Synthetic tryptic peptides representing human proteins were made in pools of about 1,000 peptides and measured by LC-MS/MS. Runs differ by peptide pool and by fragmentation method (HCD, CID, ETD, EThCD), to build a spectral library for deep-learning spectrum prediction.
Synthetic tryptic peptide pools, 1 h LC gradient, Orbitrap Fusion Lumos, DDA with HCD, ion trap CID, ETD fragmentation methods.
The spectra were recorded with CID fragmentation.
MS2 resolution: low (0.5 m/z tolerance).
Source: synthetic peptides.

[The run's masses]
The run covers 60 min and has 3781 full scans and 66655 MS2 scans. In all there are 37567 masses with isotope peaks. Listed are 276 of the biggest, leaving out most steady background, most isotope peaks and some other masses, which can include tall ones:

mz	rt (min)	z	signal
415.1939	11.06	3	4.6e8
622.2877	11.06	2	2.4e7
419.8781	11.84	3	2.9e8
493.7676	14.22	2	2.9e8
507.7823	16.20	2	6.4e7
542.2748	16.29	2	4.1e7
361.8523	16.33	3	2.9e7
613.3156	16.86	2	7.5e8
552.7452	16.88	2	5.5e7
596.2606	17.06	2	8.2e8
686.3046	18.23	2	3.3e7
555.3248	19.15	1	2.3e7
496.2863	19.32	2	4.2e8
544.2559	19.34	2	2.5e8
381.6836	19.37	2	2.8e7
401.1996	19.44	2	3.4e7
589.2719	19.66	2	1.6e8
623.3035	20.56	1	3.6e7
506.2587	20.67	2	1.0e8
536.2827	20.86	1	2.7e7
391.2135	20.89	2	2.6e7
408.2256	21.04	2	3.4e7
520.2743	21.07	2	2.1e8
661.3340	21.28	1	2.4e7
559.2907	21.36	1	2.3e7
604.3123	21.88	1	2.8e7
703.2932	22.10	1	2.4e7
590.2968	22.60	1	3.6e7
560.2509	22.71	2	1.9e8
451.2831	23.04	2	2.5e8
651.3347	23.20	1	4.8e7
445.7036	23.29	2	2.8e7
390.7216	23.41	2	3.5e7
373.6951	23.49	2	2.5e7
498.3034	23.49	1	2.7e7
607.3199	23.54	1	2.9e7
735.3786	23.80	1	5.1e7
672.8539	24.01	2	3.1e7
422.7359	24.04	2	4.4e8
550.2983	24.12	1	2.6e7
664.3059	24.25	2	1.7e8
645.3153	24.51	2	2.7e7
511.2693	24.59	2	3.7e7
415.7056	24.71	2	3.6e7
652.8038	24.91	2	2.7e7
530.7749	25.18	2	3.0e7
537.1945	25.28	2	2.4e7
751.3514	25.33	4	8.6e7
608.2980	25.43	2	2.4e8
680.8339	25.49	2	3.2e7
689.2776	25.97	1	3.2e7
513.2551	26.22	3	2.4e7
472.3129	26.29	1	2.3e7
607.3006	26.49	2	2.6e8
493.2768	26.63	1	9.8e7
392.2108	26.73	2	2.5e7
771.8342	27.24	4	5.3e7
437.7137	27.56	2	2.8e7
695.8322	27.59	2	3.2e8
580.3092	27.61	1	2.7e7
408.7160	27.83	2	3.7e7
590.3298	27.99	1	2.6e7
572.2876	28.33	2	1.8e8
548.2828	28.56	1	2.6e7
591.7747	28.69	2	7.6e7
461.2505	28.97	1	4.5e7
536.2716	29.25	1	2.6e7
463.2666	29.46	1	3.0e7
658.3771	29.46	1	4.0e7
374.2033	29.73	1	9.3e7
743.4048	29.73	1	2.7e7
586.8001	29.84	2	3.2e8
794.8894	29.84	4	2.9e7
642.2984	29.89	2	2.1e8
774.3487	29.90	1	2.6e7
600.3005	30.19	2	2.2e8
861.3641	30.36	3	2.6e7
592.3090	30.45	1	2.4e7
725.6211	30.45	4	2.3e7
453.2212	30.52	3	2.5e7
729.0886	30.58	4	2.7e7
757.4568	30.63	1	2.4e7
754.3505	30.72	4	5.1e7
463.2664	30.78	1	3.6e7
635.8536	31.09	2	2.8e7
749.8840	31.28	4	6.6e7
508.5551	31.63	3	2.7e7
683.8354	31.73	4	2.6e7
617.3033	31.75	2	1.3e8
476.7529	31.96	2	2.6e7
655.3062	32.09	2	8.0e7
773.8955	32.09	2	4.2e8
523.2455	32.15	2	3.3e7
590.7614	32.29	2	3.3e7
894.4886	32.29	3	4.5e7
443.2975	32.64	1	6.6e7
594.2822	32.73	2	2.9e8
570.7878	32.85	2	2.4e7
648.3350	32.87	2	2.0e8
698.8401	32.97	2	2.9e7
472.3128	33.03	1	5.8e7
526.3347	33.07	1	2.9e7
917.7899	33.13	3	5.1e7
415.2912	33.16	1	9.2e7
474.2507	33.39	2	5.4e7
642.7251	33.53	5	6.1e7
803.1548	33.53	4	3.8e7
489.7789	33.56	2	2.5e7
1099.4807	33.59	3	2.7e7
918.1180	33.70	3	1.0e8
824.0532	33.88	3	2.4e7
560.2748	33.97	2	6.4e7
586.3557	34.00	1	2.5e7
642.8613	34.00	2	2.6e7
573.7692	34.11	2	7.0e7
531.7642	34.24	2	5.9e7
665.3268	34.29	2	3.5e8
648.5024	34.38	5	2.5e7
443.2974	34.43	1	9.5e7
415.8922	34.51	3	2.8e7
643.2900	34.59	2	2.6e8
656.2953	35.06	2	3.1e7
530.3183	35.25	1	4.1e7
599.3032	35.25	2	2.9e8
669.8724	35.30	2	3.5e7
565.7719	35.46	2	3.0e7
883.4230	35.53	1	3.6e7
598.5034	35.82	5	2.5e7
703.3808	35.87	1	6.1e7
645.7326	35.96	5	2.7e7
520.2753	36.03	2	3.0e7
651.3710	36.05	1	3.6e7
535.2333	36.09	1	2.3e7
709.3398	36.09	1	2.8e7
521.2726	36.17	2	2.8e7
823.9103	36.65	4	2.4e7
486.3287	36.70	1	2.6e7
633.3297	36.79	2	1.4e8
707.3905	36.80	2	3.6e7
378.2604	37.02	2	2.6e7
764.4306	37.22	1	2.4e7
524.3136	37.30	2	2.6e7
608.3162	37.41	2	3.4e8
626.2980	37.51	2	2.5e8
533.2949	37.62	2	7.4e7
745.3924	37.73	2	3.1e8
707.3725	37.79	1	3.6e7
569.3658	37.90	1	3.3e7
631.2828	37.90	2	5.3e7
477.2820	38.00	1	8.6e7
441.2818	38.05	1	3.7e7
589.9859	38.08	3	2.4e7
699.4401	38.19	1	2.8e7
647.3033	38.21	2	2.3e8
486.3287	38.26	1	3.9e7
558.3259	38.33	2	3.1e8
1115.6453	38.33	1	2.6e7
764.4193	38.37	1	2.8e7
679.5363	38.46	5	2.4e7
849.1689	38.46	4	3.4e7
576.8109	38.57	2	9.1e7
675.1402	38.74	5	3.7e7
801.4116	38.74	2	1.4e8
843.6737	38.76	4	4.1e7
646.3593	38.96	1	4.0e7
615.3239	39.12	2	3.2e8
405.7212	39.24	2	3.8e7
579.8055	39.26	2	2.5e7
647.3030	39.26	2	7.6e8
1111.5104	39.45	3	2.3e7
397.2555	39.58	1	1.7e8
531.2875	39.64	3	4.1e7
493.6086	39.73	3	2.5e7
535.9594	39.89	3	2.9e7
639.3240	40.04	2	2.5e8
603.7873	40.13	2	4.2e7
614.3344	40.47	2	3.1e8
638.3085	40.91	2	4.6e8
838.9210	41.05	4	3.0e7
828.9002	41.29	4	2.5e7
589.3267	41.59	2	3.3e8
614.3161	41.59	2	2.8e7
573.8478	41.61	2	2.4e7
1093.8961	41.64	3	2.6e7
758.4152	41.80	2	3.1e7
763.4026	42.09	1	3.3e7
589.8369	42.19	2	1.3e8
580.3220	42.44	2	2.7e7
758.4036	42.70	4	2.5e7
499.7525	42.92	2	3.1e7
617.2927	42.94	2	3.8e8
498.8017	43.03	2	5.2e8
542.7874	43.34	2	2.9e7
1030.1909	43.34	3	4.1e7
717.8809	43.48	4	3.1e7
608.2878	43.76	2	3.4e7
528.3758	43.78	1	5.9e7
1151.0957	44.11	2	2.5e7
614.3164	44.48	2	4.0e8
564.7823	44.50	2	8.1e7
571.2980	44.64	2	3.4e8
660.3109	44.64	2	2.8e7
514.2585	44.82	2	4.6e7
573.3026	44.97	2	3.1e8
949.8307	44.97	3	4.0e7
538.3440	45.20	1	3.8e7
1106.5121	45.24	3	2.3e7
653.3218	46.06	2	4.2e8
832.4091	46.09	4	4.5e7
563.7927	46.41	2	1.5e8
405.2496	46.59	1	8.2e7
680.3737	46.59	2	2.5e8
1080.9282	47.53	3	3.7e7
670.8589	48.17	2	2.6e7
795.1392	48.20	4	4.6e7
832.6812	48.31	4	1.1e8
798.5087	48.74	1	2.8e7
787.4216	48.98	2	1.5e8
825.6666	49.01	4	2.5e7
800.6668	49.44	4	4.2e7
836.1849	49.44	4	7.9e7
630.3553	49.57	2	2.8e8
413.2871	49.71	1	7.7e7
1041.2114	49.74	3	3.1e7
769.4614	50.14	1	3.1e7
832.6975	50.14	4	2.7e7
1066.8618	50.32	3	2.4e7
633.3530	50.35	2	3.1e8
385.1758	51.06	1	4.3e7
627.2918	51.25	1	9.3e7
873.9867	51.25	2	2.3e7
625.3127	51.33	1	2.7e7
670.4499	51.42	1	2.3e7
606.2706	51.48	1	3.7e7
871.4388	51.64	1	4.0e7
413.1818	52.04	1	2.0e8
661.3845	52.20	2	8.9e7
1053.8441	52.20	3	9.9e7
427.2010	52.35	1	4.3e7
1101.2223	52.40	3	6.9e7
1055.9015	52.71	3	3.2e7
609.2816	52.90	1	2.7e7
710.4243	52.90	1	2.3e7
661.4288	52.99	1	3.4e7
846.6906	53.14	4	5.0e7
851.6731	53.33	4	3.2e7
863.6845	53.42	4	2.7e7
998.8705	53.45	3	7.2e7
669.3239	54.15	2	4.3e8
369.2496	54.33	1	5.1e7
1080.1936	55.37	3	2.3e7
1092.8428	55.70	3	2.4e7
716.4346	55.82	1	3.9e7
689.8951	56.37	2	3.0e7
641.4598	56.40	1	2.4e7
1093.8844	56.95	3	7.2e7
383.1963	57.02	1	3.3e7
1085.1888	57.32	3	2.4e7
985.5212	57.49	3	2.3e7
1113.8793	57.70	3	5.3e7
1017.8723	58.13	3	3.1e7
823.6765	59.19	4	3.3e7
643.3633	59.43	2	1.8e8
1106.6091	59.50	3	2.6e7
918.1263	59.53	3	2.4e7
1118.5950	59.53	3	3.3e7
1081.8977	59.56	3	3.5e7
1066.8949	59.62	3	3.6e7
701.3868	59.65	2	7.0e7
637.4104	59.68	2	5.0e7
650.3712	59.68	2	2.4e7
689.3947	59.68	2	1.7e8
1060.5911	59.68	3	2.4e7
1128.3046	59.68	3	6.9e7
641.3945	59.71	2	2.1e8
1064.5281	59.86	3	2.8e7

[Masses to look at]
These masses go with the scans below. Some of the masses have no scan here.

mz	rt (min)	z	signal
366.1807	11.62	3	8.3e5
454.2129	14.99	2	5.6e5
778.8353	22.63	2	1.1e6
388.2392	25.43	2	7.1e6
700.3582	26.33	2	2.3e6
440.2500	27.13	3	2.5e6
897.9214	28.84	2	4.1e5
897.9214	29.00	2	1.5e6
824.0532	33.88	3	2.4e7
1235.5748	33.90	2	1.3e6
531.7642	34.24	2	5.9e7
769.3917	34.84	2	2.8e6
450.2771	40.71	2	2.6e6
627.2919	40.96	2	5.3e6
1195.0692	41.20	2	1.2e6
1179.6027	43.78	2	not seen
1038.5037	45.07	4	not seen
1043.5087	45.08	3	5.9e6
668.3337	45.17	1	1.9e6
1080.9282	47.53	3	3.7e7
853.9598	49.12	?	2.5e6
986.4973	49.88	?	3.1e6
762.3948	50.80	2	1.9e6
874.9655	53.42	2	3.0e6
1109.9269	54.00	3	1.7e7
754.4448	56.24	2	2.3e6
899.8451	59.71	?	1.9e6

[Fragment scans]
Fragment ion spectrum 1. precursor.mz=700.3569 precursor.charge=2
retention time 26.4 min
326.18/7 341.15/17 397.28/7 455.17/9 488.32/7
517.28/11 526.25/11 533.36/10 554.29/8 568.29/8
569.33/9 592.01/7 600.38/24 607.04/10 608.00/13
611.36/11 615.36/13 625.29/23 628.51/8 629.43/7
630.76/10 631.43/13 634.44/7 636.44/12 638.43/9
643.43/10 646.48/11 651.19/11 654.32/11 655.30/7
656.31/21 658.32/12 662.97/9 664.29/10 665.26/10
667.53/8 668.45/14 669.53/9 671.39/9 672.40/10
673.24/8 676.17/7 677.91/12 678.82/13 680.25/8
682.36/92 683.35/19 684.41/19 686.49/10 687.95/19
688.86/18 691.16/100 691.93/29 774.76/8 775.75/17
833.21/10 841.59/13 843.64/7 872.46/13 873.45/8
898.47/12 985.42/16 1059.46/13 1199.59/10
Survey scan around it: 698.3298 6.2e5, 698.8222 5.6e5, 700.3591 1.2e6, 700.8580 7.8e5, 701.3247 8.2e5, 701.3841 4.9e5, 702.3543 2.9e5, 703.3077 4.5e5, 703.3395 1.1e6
Peptide candidates:
- TVTLSDVNDNPPK | 0.99
Interpreted peaks: 341.15: y(3); 397.28: b(4)-H2O; 455.17: y(4); 600.38: y(11)++; 684.41: y(6); 691.16: p-H2O++; 898.47: y(8); 985.42: y(9); 1059.46: b(10); 1199.59: y(11)

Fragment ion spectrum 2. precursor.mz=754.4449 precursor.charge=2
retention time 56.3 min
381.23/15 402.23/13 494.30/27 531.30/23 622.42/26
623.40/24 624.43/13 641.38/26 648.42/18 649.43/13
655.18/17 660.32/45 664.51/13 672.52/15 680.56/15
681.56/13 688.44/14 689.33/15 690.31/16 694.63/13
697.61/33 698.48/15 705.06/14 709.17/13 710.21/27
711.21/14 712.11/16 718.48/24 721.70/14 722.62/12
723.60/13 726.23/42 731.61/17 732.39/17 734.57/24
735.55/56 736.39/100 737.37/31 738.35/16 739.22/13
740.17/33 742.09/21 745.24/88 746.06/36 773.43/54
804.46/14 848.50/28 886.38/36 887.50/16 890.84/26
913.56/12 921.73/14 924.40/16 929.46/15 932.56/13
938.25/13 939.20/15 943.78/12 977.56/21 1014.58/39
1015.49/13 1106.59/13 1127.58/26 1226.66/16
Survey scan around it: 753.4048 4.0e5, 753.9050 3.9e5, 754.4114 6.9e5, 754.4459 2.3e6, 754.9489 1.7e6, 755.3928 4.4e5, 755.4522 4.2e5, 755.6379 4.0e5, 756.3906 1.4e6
Peptide candidates:
- PAIVLQILEENIR | 0.99
Interpreted peaks: 381.23: b(4); 402.23: y(3); 494.30: b(5); 531.30: y(4); 622.42: b(6); 660.32: y(5); 718.48: b(7)-NH3; 735.55: b(7); 745.24: p-H2O++; 773.43: y(6); 848.50: b(8); 886.38: y(7); 887.50: y(7) M+1; 977.56: b(9); 1014.58: y(8); 1015.49: y(8) M+1; 1106.59: b(10); 1127.58: y(9); 1226.66: y(10)

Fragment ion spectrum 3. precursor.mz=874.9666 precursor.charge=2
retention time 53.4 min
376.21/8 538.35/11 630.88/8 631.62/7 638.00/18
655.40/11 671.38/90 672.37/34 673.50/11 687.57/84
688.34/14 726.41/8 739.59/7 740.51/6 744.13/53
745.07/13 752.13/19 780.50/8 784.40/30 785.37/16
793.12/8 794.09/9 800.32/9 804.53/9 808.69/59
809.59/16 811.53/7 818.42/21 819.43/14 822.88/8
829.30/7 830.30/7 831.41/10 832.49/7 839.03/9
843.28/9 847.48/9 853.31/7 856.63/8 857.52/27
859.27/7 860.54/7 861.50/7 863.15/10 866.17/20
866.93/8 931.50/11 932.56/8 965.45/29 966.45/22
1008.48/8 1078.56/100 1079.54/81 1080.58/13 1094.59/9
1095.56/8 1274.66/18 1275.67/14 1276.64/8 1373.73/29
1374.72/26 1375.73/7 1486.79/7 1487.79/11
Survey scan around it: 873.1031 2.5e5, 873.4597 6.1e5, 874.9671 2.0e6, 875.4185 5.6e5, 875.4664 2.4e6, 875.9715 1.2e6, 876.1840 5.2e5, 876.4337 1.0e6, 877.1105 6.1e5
Peptide candidates:
- RQQELYFLPVVIED | 0.99
Interpreted peaks: 376.21: y(3); 638.00: b(10)++; 655.40: b(5); 671.38: y(6); 672.37: y(6) M+1; 687.57: b(11)++; 744.13: b(12)++; 784.40: y(7); 785.37: y(7) M+1; 800.32: b(6)-H2O; 808.69: b(13)++; 818.42: b(6); 819.43: b(6) M+1; 866.17: p-H2O++; 931.50: y(8); 932.56: y(8) M+1; 965.45: b(7); 966.45: b(7) M+1; 1078.56: b(8); 1079.54: b(8) M+1; 1094.59: y(9); 1274.66: b(10); 1275.67: b(10) M+1; 1373.73: b(11); 1374.72: b(11) M+1; 1486.79: b(12)

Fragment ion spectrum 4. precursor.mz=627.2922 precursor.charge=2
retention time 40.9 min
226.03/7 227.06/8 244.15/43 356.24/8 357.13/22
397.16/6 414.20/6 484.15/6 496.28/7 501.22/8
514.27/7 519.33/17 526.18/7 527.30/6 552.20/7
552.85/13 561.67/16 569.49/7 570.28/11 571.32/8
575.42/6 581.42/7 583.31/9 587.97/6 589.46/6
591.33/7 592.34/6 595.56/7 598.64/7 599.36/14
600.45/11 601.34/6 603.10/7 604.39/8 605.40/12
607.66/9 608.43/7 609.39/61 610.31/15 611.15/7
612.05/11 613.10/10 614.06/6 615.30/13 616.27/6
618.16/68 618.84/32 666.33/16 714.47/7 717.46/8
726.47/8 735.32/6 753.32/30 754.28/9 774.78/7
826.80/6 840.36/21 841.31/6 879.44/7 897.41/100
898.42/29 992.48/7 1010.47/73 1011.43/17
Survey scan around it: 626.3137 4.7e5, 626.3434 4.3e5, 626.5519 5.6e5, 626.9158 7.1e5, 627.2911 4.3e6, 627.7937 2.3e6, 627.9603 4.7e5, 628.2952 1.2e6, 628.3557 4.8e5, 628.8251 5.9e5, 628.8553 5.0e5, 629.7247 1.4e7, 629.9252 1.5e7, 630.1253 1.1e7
Peptide candidates:
- DQLGSSFYSHL | 0.99
Interpreted peaks: 226.03: b(2)-H2O; 227.06: b(2)-NH3; 244.15: b(2); 356.24: y(3); 357.13: b(3); 397.16: b(4)-NH3; 414.20: b(4); 484.15: b(5)-NH3; 501.22: b(5); 519.33: y(4); 570.28: b(6)-H2O; 618.16: p-H2O++; 666.33: y(5); 753.32: y(6); 754.28: y(6) M+1; 840.36: y(7); 841.31: y(7) M+1; 879.44: y(8)-H2O; 897.41: y(8); 898.42: b(8); 992.48: y(9)-H2O; 1010.47: y(9); 1011.43: y(9) M+1

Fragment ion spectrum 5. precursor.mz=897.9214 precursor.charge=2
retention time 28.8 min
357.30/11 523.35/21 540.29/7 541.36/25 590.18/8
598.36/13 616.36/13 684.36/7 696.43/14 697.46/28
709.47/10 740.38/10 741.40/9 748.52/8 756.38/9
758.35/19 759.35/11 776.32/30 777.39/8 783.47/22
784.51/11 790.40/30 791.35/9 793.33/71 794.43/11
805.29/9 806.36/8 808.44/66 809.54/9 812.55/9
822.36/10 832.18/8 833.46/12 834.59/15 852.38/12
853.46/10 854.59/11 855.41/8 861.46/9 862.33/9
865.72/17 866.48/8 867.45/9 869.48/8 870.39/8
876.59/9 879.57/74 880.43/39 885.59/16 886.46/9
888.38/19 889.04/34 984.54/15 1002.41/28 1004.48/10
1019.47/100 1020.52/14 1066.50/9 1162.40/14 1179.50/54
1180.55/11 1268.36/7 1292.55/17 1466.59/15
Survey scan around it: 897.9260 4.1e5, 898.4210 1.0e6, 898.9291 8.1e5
Peptide candidates:
- TQVSSLC(cam)PEPPEAGVSH | 0.90
Interpreted peaks: 590.18: y(11)++; 598.36: b(6)-H2O; 616.36: b(6); 696.43: y(7); 748.52: a(7); 758.35: b(7)-H2O; 776.32: b(7); 777.39: b(7) M+1; 783.47: y(15)++; 793.33: y(8); 794.43: y(8) M+1; 889.04: p-H2O++; 1002.41: b(9); 1019.47: y(10); 1020.52: y(10) M+1; 1179.50: y(11); 1180.55: y(11) M+1; 1292.55: y(12); 1466.59: y(14)

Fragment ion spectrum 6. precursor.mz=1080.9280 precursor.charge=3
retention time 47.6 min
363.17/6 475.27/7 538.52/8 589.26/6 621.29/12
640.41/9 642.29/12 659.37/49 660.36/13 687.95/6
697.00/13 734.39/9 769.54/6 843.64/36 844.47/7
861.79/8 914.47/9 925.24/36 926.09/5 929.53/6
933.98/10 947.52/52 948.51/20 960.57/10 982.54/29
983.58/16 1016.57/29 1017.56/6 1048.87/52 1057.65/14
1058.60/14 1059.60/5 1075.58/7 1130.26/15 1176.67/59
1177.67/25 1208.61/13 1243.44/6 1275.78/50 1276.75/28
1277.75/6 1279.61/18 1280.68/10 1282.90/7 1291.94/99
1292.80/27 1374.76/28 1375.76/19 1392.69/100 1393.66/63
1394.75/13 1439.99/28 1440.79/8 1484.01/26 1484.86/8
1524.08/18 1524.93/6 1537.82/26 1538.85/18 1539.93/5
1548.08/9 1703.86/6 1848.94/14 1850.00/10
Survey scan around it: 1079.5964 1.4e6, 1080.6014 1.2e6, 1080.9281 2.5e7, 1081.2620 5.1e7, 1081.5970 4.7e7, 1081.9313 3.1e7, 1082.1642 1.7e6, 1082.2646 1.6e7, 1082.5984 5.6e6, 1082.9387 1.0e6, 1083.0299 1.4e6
Peptide candidates:
- PPPAPAQPPEPEALPTIYVVTPTYARLVQK | 0.99
Interpreted peaks: 363.17: b(4); 538.52: y(9)++; 640.41: b(13)++; 642.29: b(7)-NH3; 659.37: b(7); 660.36: b(7) M+1; 687.95: y(12)++; 697.00: b(14)++; 769.54: y(13)++; 843.64: b(17)-H2O++; 861.79: y(23)+++; 925.24: y(16)++; 933.98: b(18)++; 960.57: y(8)-H2O or y(26)+++; 982.54: b(10); 1048.87: y(29)+++; 1057.65: y(9)-H2O; 1058.60: y(9)-NH3; 1059.60: y(9)-NH3 M+1; 1075.58: y(9); 1130.26: y(20)++; 1176.67: y(10); 1177.67: y(10) M+1; 1208.61: b(12); 1243.44: y(22)++; 1275.78: y(11); 1276.75: y(11) M+1; 1279.61: b(13); 1280.68: b(13) M+1; 1282.90: y(23)-H2O++; 1291.94: y(23)++; 1374.76: y(12); 1375.76: y(12) M+1; 1392.69: b(14); 1393.66: b(14) M+1; 1439.99: y(26)++; 1484.01: b(28)++; 1524.08: y(28)++; 1537.82: y(13); 1538.85: y(13) M+1; 1548.08: b(29)++; 1703.86: b(17); 1848.94: b(18)-H2O or y(16)

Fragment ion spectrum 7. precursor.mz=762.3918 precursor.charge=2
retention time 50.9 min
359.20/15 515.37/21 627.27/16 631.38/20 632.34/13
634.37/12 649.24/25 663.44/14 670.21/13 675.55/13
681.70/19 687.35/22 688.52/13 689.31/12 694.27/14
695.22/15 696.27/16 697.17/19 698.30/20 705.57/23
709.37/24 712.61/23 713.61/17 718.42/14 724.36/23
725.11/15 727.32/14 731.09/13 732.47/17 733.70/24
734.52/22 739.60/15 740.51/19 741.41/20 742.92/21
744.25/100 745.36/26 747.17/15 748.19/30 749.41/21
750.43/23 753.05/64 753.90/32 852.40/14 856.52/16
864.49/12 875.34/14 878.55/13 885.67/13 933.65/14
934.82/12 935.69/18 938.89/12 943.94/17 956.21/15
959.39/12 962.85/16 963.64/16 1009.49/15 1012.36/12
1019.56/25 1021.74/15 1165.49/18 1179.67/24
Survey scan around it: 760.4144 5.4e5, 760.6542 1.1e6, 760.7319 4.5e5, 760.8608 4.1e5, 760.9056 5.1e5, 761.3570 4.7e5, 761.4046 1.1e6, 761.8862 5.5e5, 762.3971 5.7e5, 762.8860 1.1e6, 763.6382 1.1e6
Peptide candidates:
- SDAAC(cam)YDLLGVLVK | 0.99
Interpreted peaks: 359.20: y(3); 515.37: y(5); 741.41: y(7); 753.05: p-H2O++; 856.52: y(8); 1009.49: b(9); 1019.56: y(9); 1165.49: b(11); 1179.67: y(10)

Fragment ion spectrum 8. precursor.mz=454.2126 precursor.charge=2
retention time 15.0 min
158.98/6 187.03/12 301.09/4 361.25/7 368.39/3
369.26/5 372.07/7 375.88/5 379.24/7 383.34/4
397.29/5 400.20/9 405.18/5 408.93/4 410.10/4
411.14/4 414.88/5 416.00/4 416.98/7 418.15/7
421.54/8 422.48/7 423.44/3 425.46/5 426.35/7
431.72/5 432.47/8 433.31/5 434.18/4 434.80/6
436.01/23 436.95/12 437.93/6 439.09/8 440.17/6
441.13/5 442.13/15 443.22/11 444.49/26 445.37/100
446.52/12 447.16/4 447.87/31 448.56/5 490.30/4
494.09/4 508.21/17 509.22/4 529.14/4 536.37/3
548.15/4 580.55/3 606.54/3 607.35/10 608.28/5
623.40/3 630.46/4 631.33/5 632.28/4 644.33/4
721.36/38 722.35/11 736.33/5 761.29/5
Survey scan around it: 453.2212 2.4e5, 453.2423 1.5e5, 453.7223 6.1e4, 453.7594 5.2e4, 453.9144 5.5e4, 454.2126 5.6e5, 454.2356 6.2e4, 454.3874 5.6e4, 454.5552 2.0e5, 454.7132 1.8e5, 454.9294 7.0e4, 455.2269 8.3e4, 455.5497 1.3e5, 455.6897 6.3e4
Peptide candidates:
- GENVETMK | 0.99
Interpreted peaks: 187.03: b(2); 301.09: b(3); 379.24: y(3); 400.20: b(4); 445.37: p-H2O++; 490.30: y(4)-H2O; 508.21: y(4); 509.22: y(4) M+1; 529.14: b(5); 607.35: y(5); 608.28: y(5) M+1; 721.36: y(6); 722.35: y(6) M+1; 761.29: b(7)

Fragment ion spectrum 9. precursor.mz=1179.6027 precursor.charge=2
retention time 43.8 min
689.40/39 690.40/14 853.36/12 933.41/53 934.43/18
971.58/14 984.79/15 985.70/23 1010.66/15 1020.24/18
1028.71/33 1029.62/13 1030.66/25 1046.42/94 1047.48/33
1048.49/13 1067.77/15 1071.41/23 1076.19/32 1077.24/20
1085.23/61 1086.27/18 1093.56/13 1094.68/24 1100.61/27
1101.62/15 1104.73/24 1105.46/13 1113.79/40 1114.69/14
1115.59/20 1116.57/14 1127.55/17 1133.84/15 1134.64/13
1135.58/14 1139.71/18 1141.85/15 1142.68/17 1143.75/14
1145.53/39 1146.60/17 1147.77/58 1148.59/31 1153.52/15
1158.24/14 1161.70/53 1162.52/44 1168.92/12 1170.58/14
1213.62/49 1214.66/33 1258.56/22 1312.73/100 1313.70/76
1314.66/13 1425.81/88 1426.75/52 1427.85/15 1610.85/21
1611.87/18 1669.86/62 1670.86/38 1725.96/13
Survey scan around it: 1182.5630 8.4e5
Peptide candidates:
- GLGAGHPVPSGGILVLGQDQDSLGGG | 0.99
Interpreted peaks: 689.40: b(8); 690.40: b(8) M+1; 933.41: y(10); 934.43: y(10) M+1; 1028.71: b(22)++; 1030.66: y(22)++; 1046.42: y(11); 1047.48: y(11) M+1; 1085.23: b(23)++; 1094.68: y(24)++; 1100.61: b(13); 1101.62: b(13) M+1; 1113.79: b(24)++; 1127.55: y(12)-H2O; 1145.53: y(12); 1146.60: y(12) M+1; 1170.58: p-H2O++; 1213.62: b(14); 1214.66: b(14) M+1; 1258.56: y(13); 1312.73: b(15); 1313.70: b(15) M+1; 1425.81: b(16); 1426.75: b(16) M+1; 1610.85: b(18); 1611.87: b(18) M+1; 1669.86: y(18); 1670.86: y(18) M+1; 1725.96: b(19)

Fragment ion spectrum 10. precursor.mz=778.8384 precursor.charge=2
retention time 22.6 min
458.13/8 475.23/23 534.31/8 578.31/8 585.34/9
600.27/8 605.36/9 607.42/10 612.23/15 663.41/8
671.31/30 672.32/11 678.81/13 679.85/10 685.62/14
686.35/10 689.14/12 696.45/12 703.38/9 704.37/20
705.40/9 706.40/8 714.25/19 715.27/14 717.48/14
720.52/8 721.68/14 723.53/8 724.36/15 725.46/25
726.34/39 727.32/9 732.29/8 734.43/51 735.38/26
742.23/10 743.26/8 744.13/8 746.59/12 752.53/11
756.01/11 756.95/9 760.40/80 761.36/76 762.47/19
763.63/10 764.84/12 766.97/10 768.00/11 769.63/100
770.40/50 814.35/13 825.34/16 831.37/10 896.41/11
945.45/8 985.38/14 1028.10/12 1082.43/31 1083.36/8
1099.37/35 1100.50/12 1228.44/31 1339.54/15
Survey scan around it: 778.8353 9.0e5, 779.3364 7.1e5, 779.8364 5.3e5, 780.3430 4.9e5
Peptide candidates:
- NTLENC(cam)VNHPC(cam)QA | 0.90
Interpreted peaks: 458.13: b(4) or y(4)-NH3; 475.23: y(4); 612.23: y(5); 671.31: y(11)++; 714.25: b(6)-H2O; 726.34: y(6); 727.32: y(6) M+1; 732.29: b(6); 734.43: b(12)++; 769.63: p-H2O++; 814.35: b(7)-NH3; 825.34: y(7); 831.37: b(7); 945.45: b(8); 985.38: y(8); 1082.43: b(9); 1083.36: b(9) M+1; 1099.37: y(9); 1100.50: y(9) M+1; 1228.44: y(10); 1339.54: b(11)

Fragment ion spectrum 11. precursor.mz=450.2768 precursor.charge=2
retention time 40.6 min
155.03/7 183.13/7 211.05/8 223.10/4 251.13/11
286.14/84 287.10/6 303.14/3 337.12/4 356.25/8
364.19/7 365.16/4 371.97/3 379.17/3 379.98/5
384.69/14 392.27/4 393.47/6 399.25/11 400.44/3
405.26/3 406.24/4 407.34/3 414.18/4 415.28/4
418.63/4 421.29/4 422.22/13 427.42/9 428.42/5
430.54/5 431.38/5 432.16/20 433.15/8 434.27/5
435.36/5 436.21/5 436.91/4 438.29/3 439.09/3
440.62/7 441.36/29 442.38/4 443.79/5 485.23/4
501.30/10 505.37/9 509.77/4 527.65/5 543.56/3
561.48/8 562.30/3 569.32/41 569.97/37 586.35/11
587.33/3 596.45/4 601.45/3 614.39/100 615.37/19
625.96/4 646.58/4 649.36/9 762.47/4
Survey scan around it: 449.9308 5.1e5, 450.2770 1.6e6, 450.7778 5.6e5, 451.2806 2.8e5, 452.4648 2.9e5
Peptide candidates:
- HLLHLPGL | 0.99
Interpreted peaks: 223.10: a(2); 251.13: b(2); 286.14: y(3); 364.19: b(3); 384.69: b(7)++; 399.25: y(4); 400.44: y(4) M+1; 441.36: p-H2O++; 501.30: b(4); 586.35: a(5); 596.45: b(5)-H2O; 614.39: b(5); 615.37: b(5) M+1; 649.36: y(6); 762.47: y(7)

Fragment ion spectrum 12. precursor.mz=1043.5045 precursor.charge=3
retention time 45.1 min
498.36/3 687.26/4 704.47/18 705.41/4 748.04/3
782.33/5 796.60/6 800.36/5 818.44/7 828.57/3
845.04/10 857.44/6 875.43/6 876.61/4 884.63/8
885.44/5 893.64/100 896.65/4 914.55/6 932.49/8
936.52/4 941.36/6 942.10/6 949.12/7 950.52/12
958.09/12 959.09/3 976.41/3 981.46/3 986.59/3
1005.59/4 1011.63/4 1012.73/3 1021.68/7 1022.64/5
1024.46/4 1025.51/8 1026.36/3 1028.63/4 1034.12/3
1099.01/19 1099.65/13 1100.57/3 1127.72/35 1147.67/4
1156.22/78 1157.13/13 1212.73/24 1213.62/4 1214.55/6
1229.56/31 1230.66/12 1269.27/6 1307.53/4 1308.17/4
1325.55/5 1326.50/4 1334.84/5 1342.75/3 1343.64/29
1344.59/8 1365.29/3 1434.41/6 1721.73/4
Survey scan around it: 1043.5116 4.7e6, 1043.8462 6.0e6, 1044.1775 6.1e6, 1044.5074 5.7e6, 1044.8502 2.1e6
Peptide candidates:
- TTEEMLLGGPGQEPPPSPSLDDYVRSISR | 0.90
Interpreted peaks: 498.36: y(8)++; 687.26: b(6)-H2O; 704.47: y(12)++; 748.04: y(13)++; 796.60: y(14)++; 800.36: b(7)-H2O; 818.44: b(7); 845.04: y(15)++; 857.44: b(8)-H2O; 875.43: b(8); 876.61: b(8) M+1; 893.64: y(16)++; 914.55: b(9)-H2O; 932.49: b(9); 958.09: y(17)++; 1099.01: y(20)++; 1127.72: y(21)++; 1156.22: y(22)++; 1212.73: y(23)++; 1214.55: b(12); 1269.27: y(24)++; 1343.64: b(13); 1344.59: b(13) M+1; 1434.41: b(27)++; 1721.73: b(17)

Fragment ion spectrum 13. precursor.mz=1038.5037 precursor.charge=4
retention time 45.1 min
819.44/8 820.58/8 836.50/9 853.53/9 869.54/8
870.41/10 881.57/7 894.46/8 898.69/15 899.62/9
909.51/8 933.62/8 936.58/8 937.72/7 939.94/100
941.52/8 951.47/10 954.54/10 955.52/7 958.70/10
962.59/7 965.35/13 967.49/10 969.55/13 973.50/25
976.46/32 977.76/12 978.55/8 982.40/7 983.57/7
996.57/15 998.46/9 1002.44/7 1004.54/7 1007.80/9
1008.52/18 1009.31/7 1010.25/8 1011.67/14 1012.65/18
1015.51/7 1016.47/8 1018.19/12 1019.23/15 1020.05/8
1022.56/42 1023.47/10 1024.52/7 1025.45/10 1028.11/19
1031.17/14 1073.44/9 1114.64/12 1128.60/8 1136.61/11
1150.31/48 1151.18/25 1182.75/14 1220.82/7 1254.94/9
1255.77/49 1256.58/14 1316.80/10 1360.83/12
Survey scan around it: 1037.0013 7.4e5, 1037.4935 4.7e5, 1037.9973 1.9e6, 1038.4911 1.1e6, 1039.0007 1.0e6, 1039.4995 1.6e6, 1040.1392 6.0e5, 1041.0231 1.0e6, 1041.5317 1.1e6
Peptide candidates: no peptide assigned

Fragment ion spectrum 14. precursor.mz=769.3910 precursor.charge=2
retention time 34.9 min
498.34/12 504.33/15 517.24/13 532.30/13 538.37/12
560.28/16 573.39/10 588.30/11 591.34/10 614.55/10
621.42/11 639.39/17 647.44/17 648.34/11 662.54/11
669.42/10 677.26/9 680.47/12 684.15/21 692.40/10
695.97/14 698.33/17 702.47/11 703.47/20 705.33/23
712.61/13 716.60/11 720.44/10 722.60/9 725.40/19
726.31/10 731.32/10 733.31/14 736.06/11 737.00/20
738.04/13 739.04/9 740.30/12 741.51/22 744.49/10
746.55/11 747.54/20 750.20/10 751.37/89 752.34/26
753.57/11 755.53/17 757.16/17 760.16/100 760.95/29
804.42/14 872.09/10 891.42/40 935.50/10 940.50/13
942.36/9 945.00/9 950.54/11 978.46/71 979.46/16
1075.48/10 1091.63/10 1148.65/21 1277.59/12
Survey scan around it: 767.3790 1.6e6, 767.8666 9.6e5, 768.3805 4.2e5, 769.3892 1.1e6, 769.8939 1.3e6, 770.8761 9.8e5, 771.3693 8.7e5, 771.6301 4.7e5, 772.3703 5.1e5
Peptide candidates:
- FIEGLSSTDAEQLK | 0.99
Interpreted peaks: 517.24: y(4); 532.30: a(5); 560.28: b(5); 588.30: y(5); 639.39: y(12)++; 647.44: b(6); 695.97: y(13)++; 703.47: y(6); 760.16: p-H2O++; 804.42: y(7); 891.42: y(8); 950.54: b(9); 978.46: y(9); 979.46: y(9) M+1; 1091.63: y(10); 1148.65: y(11); 1277.59: y(12)

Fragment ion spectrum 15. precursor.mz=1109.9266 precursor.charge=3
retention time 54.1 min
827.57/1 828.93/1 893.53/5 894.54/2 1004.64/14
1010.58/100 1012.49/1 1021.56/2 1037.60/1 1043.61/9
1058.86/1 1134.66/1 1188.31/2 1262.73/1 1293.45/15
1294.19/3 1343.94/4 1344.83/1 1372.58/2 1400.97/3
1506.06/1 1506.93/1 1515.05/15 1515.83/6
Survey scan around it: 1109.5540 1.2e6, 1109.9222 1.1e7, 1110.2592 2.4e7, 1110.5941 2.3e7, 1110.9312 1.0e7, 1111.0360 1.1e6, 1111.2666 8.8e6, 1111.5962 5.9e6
Peptide candidates:
- SLVPMNTPIC(cam)VVC(cam)EAPLALQLQPQASLHLK | 0.90
Interpreted peaks: 893.53: y(8); 894.54: y(8) M+1; 1010.58: y(27)+++; 1043.61: y(28)+++; 1293.45: y(23)++; 1343.94: y(24)++; 1515.05: y(27)++

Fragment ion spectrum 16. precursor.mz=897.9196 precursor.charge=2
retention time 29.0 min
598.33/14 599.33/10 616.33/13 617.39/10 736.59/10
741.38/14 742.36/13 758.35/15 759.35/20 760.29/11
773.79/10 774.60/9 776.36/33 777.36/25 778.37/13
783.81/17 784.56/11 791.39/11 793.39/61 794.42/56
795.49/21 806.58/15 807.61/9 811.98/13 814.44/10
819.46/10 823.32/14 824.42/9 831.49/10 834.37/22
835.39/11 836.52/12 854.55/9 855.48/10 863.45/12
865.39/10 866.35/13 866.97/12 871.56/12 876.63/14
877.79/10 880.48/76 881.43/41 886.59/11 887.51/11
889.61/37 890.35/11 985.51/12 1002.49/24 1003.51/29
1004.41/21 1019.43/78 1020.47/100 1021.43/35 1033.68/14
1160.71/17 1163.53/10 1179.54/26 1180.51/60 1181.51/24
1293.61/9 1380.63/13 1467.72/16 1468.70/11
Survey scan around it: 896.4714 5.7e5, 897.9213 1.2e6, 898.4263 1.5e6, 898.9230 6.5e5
Same precursor as scan 5 and at about the same time. Recurring here: that scan's b(6), b(7), b(9), y(8), y(10) and y(11).
Peptide candidates:
- TQVSSLC(cam)PEPPEAGVSH | 0.90
Interpreted peaks: 598.33: b(6)-H2O; 616.33: b(6); 758.35: b(7)-H2O; 759.35: b(7)-NH3; 760.29: b(7)-NH3 M+1; 776.36: b(7); 793.39: y(8); 855.48: b(8)-H2O; 985.51: b(9)-NH3; 1002.49: b(9); 1019.43: y(10); 1179.54: y(11)

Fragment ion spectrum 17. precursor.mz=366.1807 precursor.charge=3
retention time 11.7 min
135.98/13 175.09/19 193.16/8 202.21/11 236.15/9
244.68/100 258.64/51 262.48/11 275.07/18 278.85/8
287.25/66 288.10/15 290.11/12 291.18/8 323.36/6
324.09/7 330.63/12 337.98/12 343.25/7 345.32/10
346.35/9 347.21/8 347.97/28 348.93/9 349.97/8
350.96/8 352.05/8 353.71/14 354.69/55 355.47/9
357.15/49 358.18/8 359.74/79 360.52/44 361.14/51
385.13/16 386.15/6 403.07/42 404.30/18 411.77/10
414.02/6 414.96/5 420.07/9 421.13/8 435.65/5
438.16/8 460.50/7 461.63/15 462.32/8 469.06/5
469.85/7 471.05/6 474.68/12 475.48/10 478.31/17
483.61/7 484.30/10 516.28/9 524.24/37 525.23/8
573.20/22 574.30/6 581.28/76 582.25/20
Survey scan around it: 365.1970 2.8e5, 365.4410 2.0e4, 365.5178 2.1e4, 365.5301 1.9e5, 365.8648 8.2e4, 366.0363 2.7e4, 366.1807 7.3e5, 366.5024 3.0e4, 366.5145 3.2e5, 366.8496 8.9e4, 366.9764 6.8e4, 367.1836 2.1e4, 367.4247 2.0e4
Peptide candidates:
- HHQLGYADR | 0.99
Interpreted peaks: 135.98: Y immonium; 175.09: y(1); 202.21: b(3)++; 258.64: b(4)++; 275.07: b(2); 287.25: b(5)++; 290.11: y(2); 361.14: y(3); 385.13: b(3)-H2O; 403.07: b(3); 411.77: y(7)++; 461.63: b(8)++; 516.28: b(4); 524.24: y(4); 525.23: y(4) M+1; 573.20: b(5); 574.30: b(5) M+1; 581.28: y(5); 582.25: y(5) M+1

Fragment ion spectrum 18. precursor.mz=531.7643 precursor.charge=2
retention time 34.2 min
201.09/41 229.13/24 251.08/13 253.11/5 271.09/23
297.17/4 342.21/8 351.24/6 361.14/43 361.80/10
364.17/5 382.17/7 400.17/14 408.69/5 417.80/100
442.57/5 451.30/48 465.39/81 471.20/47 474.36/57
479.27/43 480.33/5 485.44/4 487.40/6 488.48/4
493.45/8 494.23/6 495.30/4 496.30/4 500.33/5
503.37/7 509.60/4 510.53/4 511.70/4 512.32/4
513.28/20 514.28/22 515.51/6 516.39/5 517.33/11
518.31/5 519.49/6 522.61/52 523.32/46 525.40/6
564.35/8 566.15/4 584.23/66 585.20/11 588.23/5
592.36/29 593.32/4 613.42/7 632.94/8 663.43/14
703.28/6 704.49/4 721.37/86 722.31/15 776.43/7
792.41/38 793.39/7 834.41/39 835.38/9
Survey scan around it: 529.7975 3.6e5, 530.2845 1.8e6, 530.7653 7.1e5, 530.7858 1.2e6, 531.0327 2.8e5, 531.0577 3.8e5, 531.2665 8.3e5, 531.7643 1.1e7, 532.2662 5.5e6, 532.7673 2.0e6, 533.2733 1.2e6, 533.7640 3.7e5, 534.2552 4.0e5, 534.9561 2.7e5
Peptide candidates:
- DILHLAEHD | 0.99
Interpreted peaks: 201.09: a(2); 229.13: b(2); 253.11: y(2)-H2O; 271.09: y(2); 342.21: b(3); 361.14: y(6)++; 382.17: y(3)-H2O; 400.17: y(3); 417.80: y(7)++; 465.39: b(8)++ or y(8)-H2O++; 471.20: y(4); 474.36: y(8)++; 479.27: b(4); 480.33: b(4) M+1; 522.61: p-H2O++; 564.35: a(5); 584.23: y(5); 585.20: y(5) M+1; 592.36: b(5); 593.32: b(5) M+1; 663.43: b(6); 703.28: y(6)-H2O; 721.37: y(6); 722.31: y(6) M+1; 792.41: b(7); 793.39: b(7) M+1; 834.41: y(7); 835.38: y(7) M+1

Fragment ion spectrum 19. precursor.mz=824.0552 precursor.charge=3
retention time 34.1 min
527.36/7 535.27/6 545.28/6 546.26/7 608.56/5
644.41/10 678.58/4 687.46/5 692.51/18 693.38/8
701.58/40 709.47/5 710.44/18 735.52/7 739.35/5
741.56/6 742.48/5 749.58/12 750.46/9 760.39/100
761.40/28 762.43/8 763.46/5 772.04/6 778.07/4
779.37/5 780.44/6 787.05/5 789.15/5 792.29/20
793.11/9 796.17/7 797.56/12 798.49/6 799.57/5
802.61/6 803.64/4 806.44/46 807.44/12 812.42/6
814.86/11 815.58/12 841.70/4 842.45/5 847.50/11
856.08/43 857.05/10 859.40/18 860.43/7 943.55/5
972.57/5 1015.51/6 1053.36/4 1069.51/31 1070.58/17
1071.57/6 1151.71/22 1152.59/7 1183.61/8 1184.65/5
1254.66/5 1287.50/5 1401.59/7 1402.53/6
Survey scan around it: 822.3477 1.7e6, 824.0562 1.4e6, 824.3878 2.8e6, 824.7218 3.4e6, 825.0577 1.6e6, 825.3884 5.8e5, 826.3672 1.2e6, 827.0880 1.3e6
Peptide candidates:
- PASGEC(cam)QWHYANPLVPSSSSPAK | 0.90
Interpreted peaks: 535.27: y(11)++; 644.41: b(11)++; 692.51: b(12)-H2O++; 701.58: b(12)++; 709.47: y(14)++; 749.58: b(13)++; 760.39: y(8); 761.40: y(8) M+1; 778.07: y(15)++; 797.56: b(14)-H2O++; 806.44: b(14)++; 856.08: b(15)++; 859.40: y(9); 860.43: y(9) M+1; 972.57: y(10); 1053.36: b(9); 1069.51: y(11); 1070.58: y(11) M+1; 1151.71: y(21)++; 1183.61: y(12); 1184.65: y(12) M+1; 1254.66: y(13); 1287.50: b(11); 1401.59: b(12); 1402.53: b(12) M+1

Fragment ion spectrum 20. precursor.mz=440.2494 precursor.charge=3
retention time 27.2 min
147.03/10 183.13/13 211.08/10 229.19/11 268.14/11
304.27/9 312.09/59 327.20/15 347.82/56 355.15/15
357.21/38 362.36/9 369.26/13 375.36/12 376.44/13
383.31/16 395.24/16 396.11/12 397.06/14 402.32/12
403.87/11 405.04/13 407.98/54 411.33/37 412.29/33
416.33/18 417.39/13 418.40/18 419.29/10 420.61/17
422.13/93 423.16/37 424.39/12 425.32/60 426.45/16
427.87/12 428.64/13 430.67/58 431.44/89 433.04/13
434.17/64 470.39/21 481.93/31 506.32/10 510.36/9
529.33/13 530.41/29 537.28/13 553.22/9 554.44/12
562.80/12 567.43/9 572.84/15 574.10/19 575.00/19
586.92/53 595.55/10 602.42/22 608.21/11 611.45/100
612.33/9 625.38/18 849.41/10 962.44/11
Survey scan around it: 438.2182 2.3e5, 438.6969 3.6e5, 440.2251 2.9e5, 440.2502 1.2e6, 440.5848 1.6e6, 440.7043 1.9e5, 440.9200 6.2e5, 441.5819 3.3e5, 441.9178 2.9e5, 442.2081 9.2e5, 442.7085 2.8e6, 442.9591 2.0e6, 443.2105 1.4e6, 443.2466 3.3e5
Peptide candidates:
- PPLSTESHIPLK | 0.99
Interpreted peaks: 147.03: y(1); 304.27: y(5)++ or b(6)-H2O++; 347.82: y(6)++; 357.21: y(3); 395.24: b(4); 407.98: y(11)+++; 425.32: b(8)++; 470.39: y(4); 481.93: b(9)++; 506.32: y(9)++; 530.41: b(10)++; 562.80: y(10)++; 586.92: b(11)++; 611.45: y(11)++; 625.38: b(6); 849.41: b(8); 962.44: b(9)

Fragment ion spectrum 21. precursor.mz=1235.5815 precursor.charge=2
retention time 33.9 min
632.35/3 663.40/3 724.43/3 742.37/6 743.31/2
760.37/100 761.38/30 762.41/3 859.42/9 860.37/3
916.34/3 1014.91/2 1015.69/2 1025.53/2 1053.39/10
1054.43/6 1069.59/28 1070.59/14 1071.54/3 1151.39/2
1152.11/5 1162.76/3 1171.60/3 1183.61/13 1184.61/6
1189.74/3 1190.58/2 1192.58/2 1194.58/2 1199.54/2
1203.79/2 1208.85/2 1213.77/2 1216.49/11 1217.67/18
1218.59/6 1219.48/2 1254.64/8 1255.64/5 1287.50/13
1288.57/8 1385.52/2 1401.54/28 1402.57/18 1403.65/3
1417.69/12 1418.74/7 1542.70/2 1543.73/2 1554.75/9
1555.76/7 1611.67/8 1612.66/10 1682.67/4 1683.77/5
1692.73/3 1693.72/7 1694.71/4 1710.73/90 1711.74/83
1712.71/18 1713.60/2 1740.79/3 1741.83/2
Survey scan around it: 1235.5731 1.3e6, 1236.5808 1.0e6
The same neutral mass as scan 19, at another charge and at about the same time. Recurring here: that scan's b(9), b(11), b(12), y(8), y(9), y(11), y(12) and y(13).
Peptide candidates:
- PASGEC(cam)QWHYANPLVPSSSSPAK | 0.99
Interpreted peaks: 663.40: y(7); 742.37: y(8)-H2O; 760.37: y(8); 761.38: y(8) M+1; 859.42: y(9); 860.37: y(9) M+1; 916.34: b(8); 1053.39: b(9); 1054.43: b(9) M+1; 1069.59: y(11); 1070.59: y(11) M+1; 1183.61: y(12); 1184.61: y(12) M+1; 1199.54: b(10)-NH3; 1216.49: b(10); 1254.64: y(13); 1255.64: y(13) M+1; 1287.50: b(11); 1288.57: b(11) M+1; 1401.54: b(12); 1402.57: b(12) M+1; 1417.69: y(14); 1418.74: y(14) M+1; 1554.75: y(15); 1555.76: y(15) M+1; 1611.67: b(14); 1692.73: b(15)-H2O; 1693.72: b(15)-NH3; 1694.71: b(15)-NH3 M+1; 1710.73: b(15); 1711.74: b(15) M+1; 1740.79: y(16); 1741.83: y(16) M+1

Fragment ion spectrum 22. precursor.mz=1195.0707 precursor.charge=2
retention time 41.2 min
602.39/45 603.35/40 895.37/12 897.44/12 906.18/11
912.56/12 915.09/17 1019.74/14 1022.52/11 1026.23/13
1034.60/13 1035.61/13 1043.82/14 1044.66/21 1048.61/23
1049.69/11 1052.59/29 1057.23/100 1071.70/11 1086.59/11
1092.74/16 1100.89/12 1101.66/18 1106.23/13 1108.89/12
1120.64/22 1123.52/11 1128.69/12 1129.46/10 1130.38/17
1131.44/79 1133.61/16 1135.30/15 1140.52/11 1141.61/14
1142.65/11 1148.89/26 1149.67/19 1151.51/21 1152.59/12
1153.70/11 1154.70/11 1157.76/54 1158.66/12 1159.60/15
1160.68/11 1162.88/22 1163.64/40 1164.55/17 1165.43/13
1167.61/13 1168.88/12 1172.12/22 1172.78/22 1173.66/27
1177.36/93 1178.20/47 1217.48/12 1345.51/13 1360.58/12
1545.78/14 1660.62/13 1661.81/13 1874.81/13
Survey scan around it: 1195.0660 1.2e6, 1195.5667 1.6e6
Peptide candidates:
- YIPLYTGHVQSTNADDVDNPLG | 0.99
Interpreted peaks: 915.09: y(9); 1044.66: b(9); 1052.59: b(19)++; 1057.23: y(20)++; 1130.38: y(11); 1157.76: b(21)++; 1217.48: y(12); 1345.51: y(13); 1360.58: b(12); 1545.78: b(14); 1660.62: b(15); 1661.81: b(15) M+1; 1874.81: b(17)

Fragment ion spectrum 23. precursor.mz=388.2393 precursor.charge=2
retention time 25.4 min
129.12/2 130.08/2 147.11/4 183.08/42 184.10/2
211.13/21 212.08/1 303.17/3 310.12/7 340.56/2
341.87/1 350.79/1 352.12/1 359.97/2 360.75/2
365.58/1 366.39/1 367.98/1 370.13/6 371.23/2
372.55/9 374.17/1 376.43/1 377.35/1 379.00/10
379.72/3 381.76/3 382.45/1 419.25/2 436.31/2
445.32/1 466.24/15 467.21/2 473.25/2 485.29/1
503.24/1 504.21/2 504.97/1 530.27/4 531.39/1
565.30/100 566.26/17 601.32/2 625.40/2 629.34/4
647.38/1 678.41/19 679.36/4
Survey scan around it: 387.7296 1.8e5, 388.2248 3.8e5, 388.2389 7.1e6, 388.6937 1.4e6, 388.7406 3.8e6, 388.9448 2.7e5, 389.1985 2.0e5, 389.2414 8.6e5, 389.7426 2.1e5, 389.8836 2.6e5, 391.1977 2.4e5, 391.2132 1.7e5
Peptide candidates:
- PIVYGVK | 0.99
Interpreted peaks: 129.12: y(1)-H2O; 147.11: y(1); 183.08: a(2); 211.13: b(2); 303.17: y(3); 310.12: b(3); 379.00: p-H2O++; 466.24: y(4); 467.21: y(4) M+1; 530.27: b(5); 531.39: b(5) M+1; 565.30: y(5); 566.26: y(5) M+1; 601.32: a(6); 629.34: b(6); 678.41: y(6); 679.36: y(6) M+1

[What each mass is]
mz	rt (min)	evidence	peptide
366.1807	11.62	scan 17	HHQLGYADR
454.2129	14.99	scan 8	GENVETMK
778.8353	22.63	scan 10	NTLENC(cam)VNHPC(cam)QA
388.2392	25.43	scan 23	PIVYGVK
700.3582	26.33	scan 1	TVTLSDVNDNPPK
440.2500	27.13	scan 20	PPLSTESHIPLK
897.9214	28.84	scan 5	TQVSSLC(cam)PEPPEAGVSH
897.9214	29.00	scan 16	TQVSSLC(cam)PEPPEAGVSH
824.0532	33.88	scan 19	PASGEC(cam)QWHYANPLVPSSSSPAK
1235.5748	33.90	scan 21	PASGEC(cam)QWHYANPLVPSSSSPAK
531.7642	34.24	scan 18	DILHLAEHD
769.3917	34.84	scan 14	FIEGLSSTDAEQLK
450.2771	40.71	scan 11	HLLHLPGL
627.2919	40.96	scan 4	DQLGSSFYSHL
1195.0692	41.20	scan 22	YIPLYTGHVQSTNADDVDNPLG
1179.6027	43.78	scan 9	GLGAGHPVPSGGILVLGQDQDSLGGG
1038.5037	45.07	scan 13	unassigned
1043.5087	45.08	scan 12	TTEEMLLGGPGQEPPPSPSLDDYVRSISR
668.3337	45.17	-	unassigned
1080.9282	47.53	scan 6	PPPAPAQPPEPEALPTIYVVTPTYARLVQK
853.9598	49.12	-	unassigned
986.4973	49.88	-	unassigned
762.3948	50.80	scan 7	SDAAC(cam)YDLLGVLVK
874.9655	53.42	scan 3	RQQELYFLPVVIED
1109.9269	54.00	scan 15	SLVPMNTPIC(cam)VVC(cam)EAPLALQLQPQASLHLK
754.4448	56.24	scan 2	PAIVLQILEENIR
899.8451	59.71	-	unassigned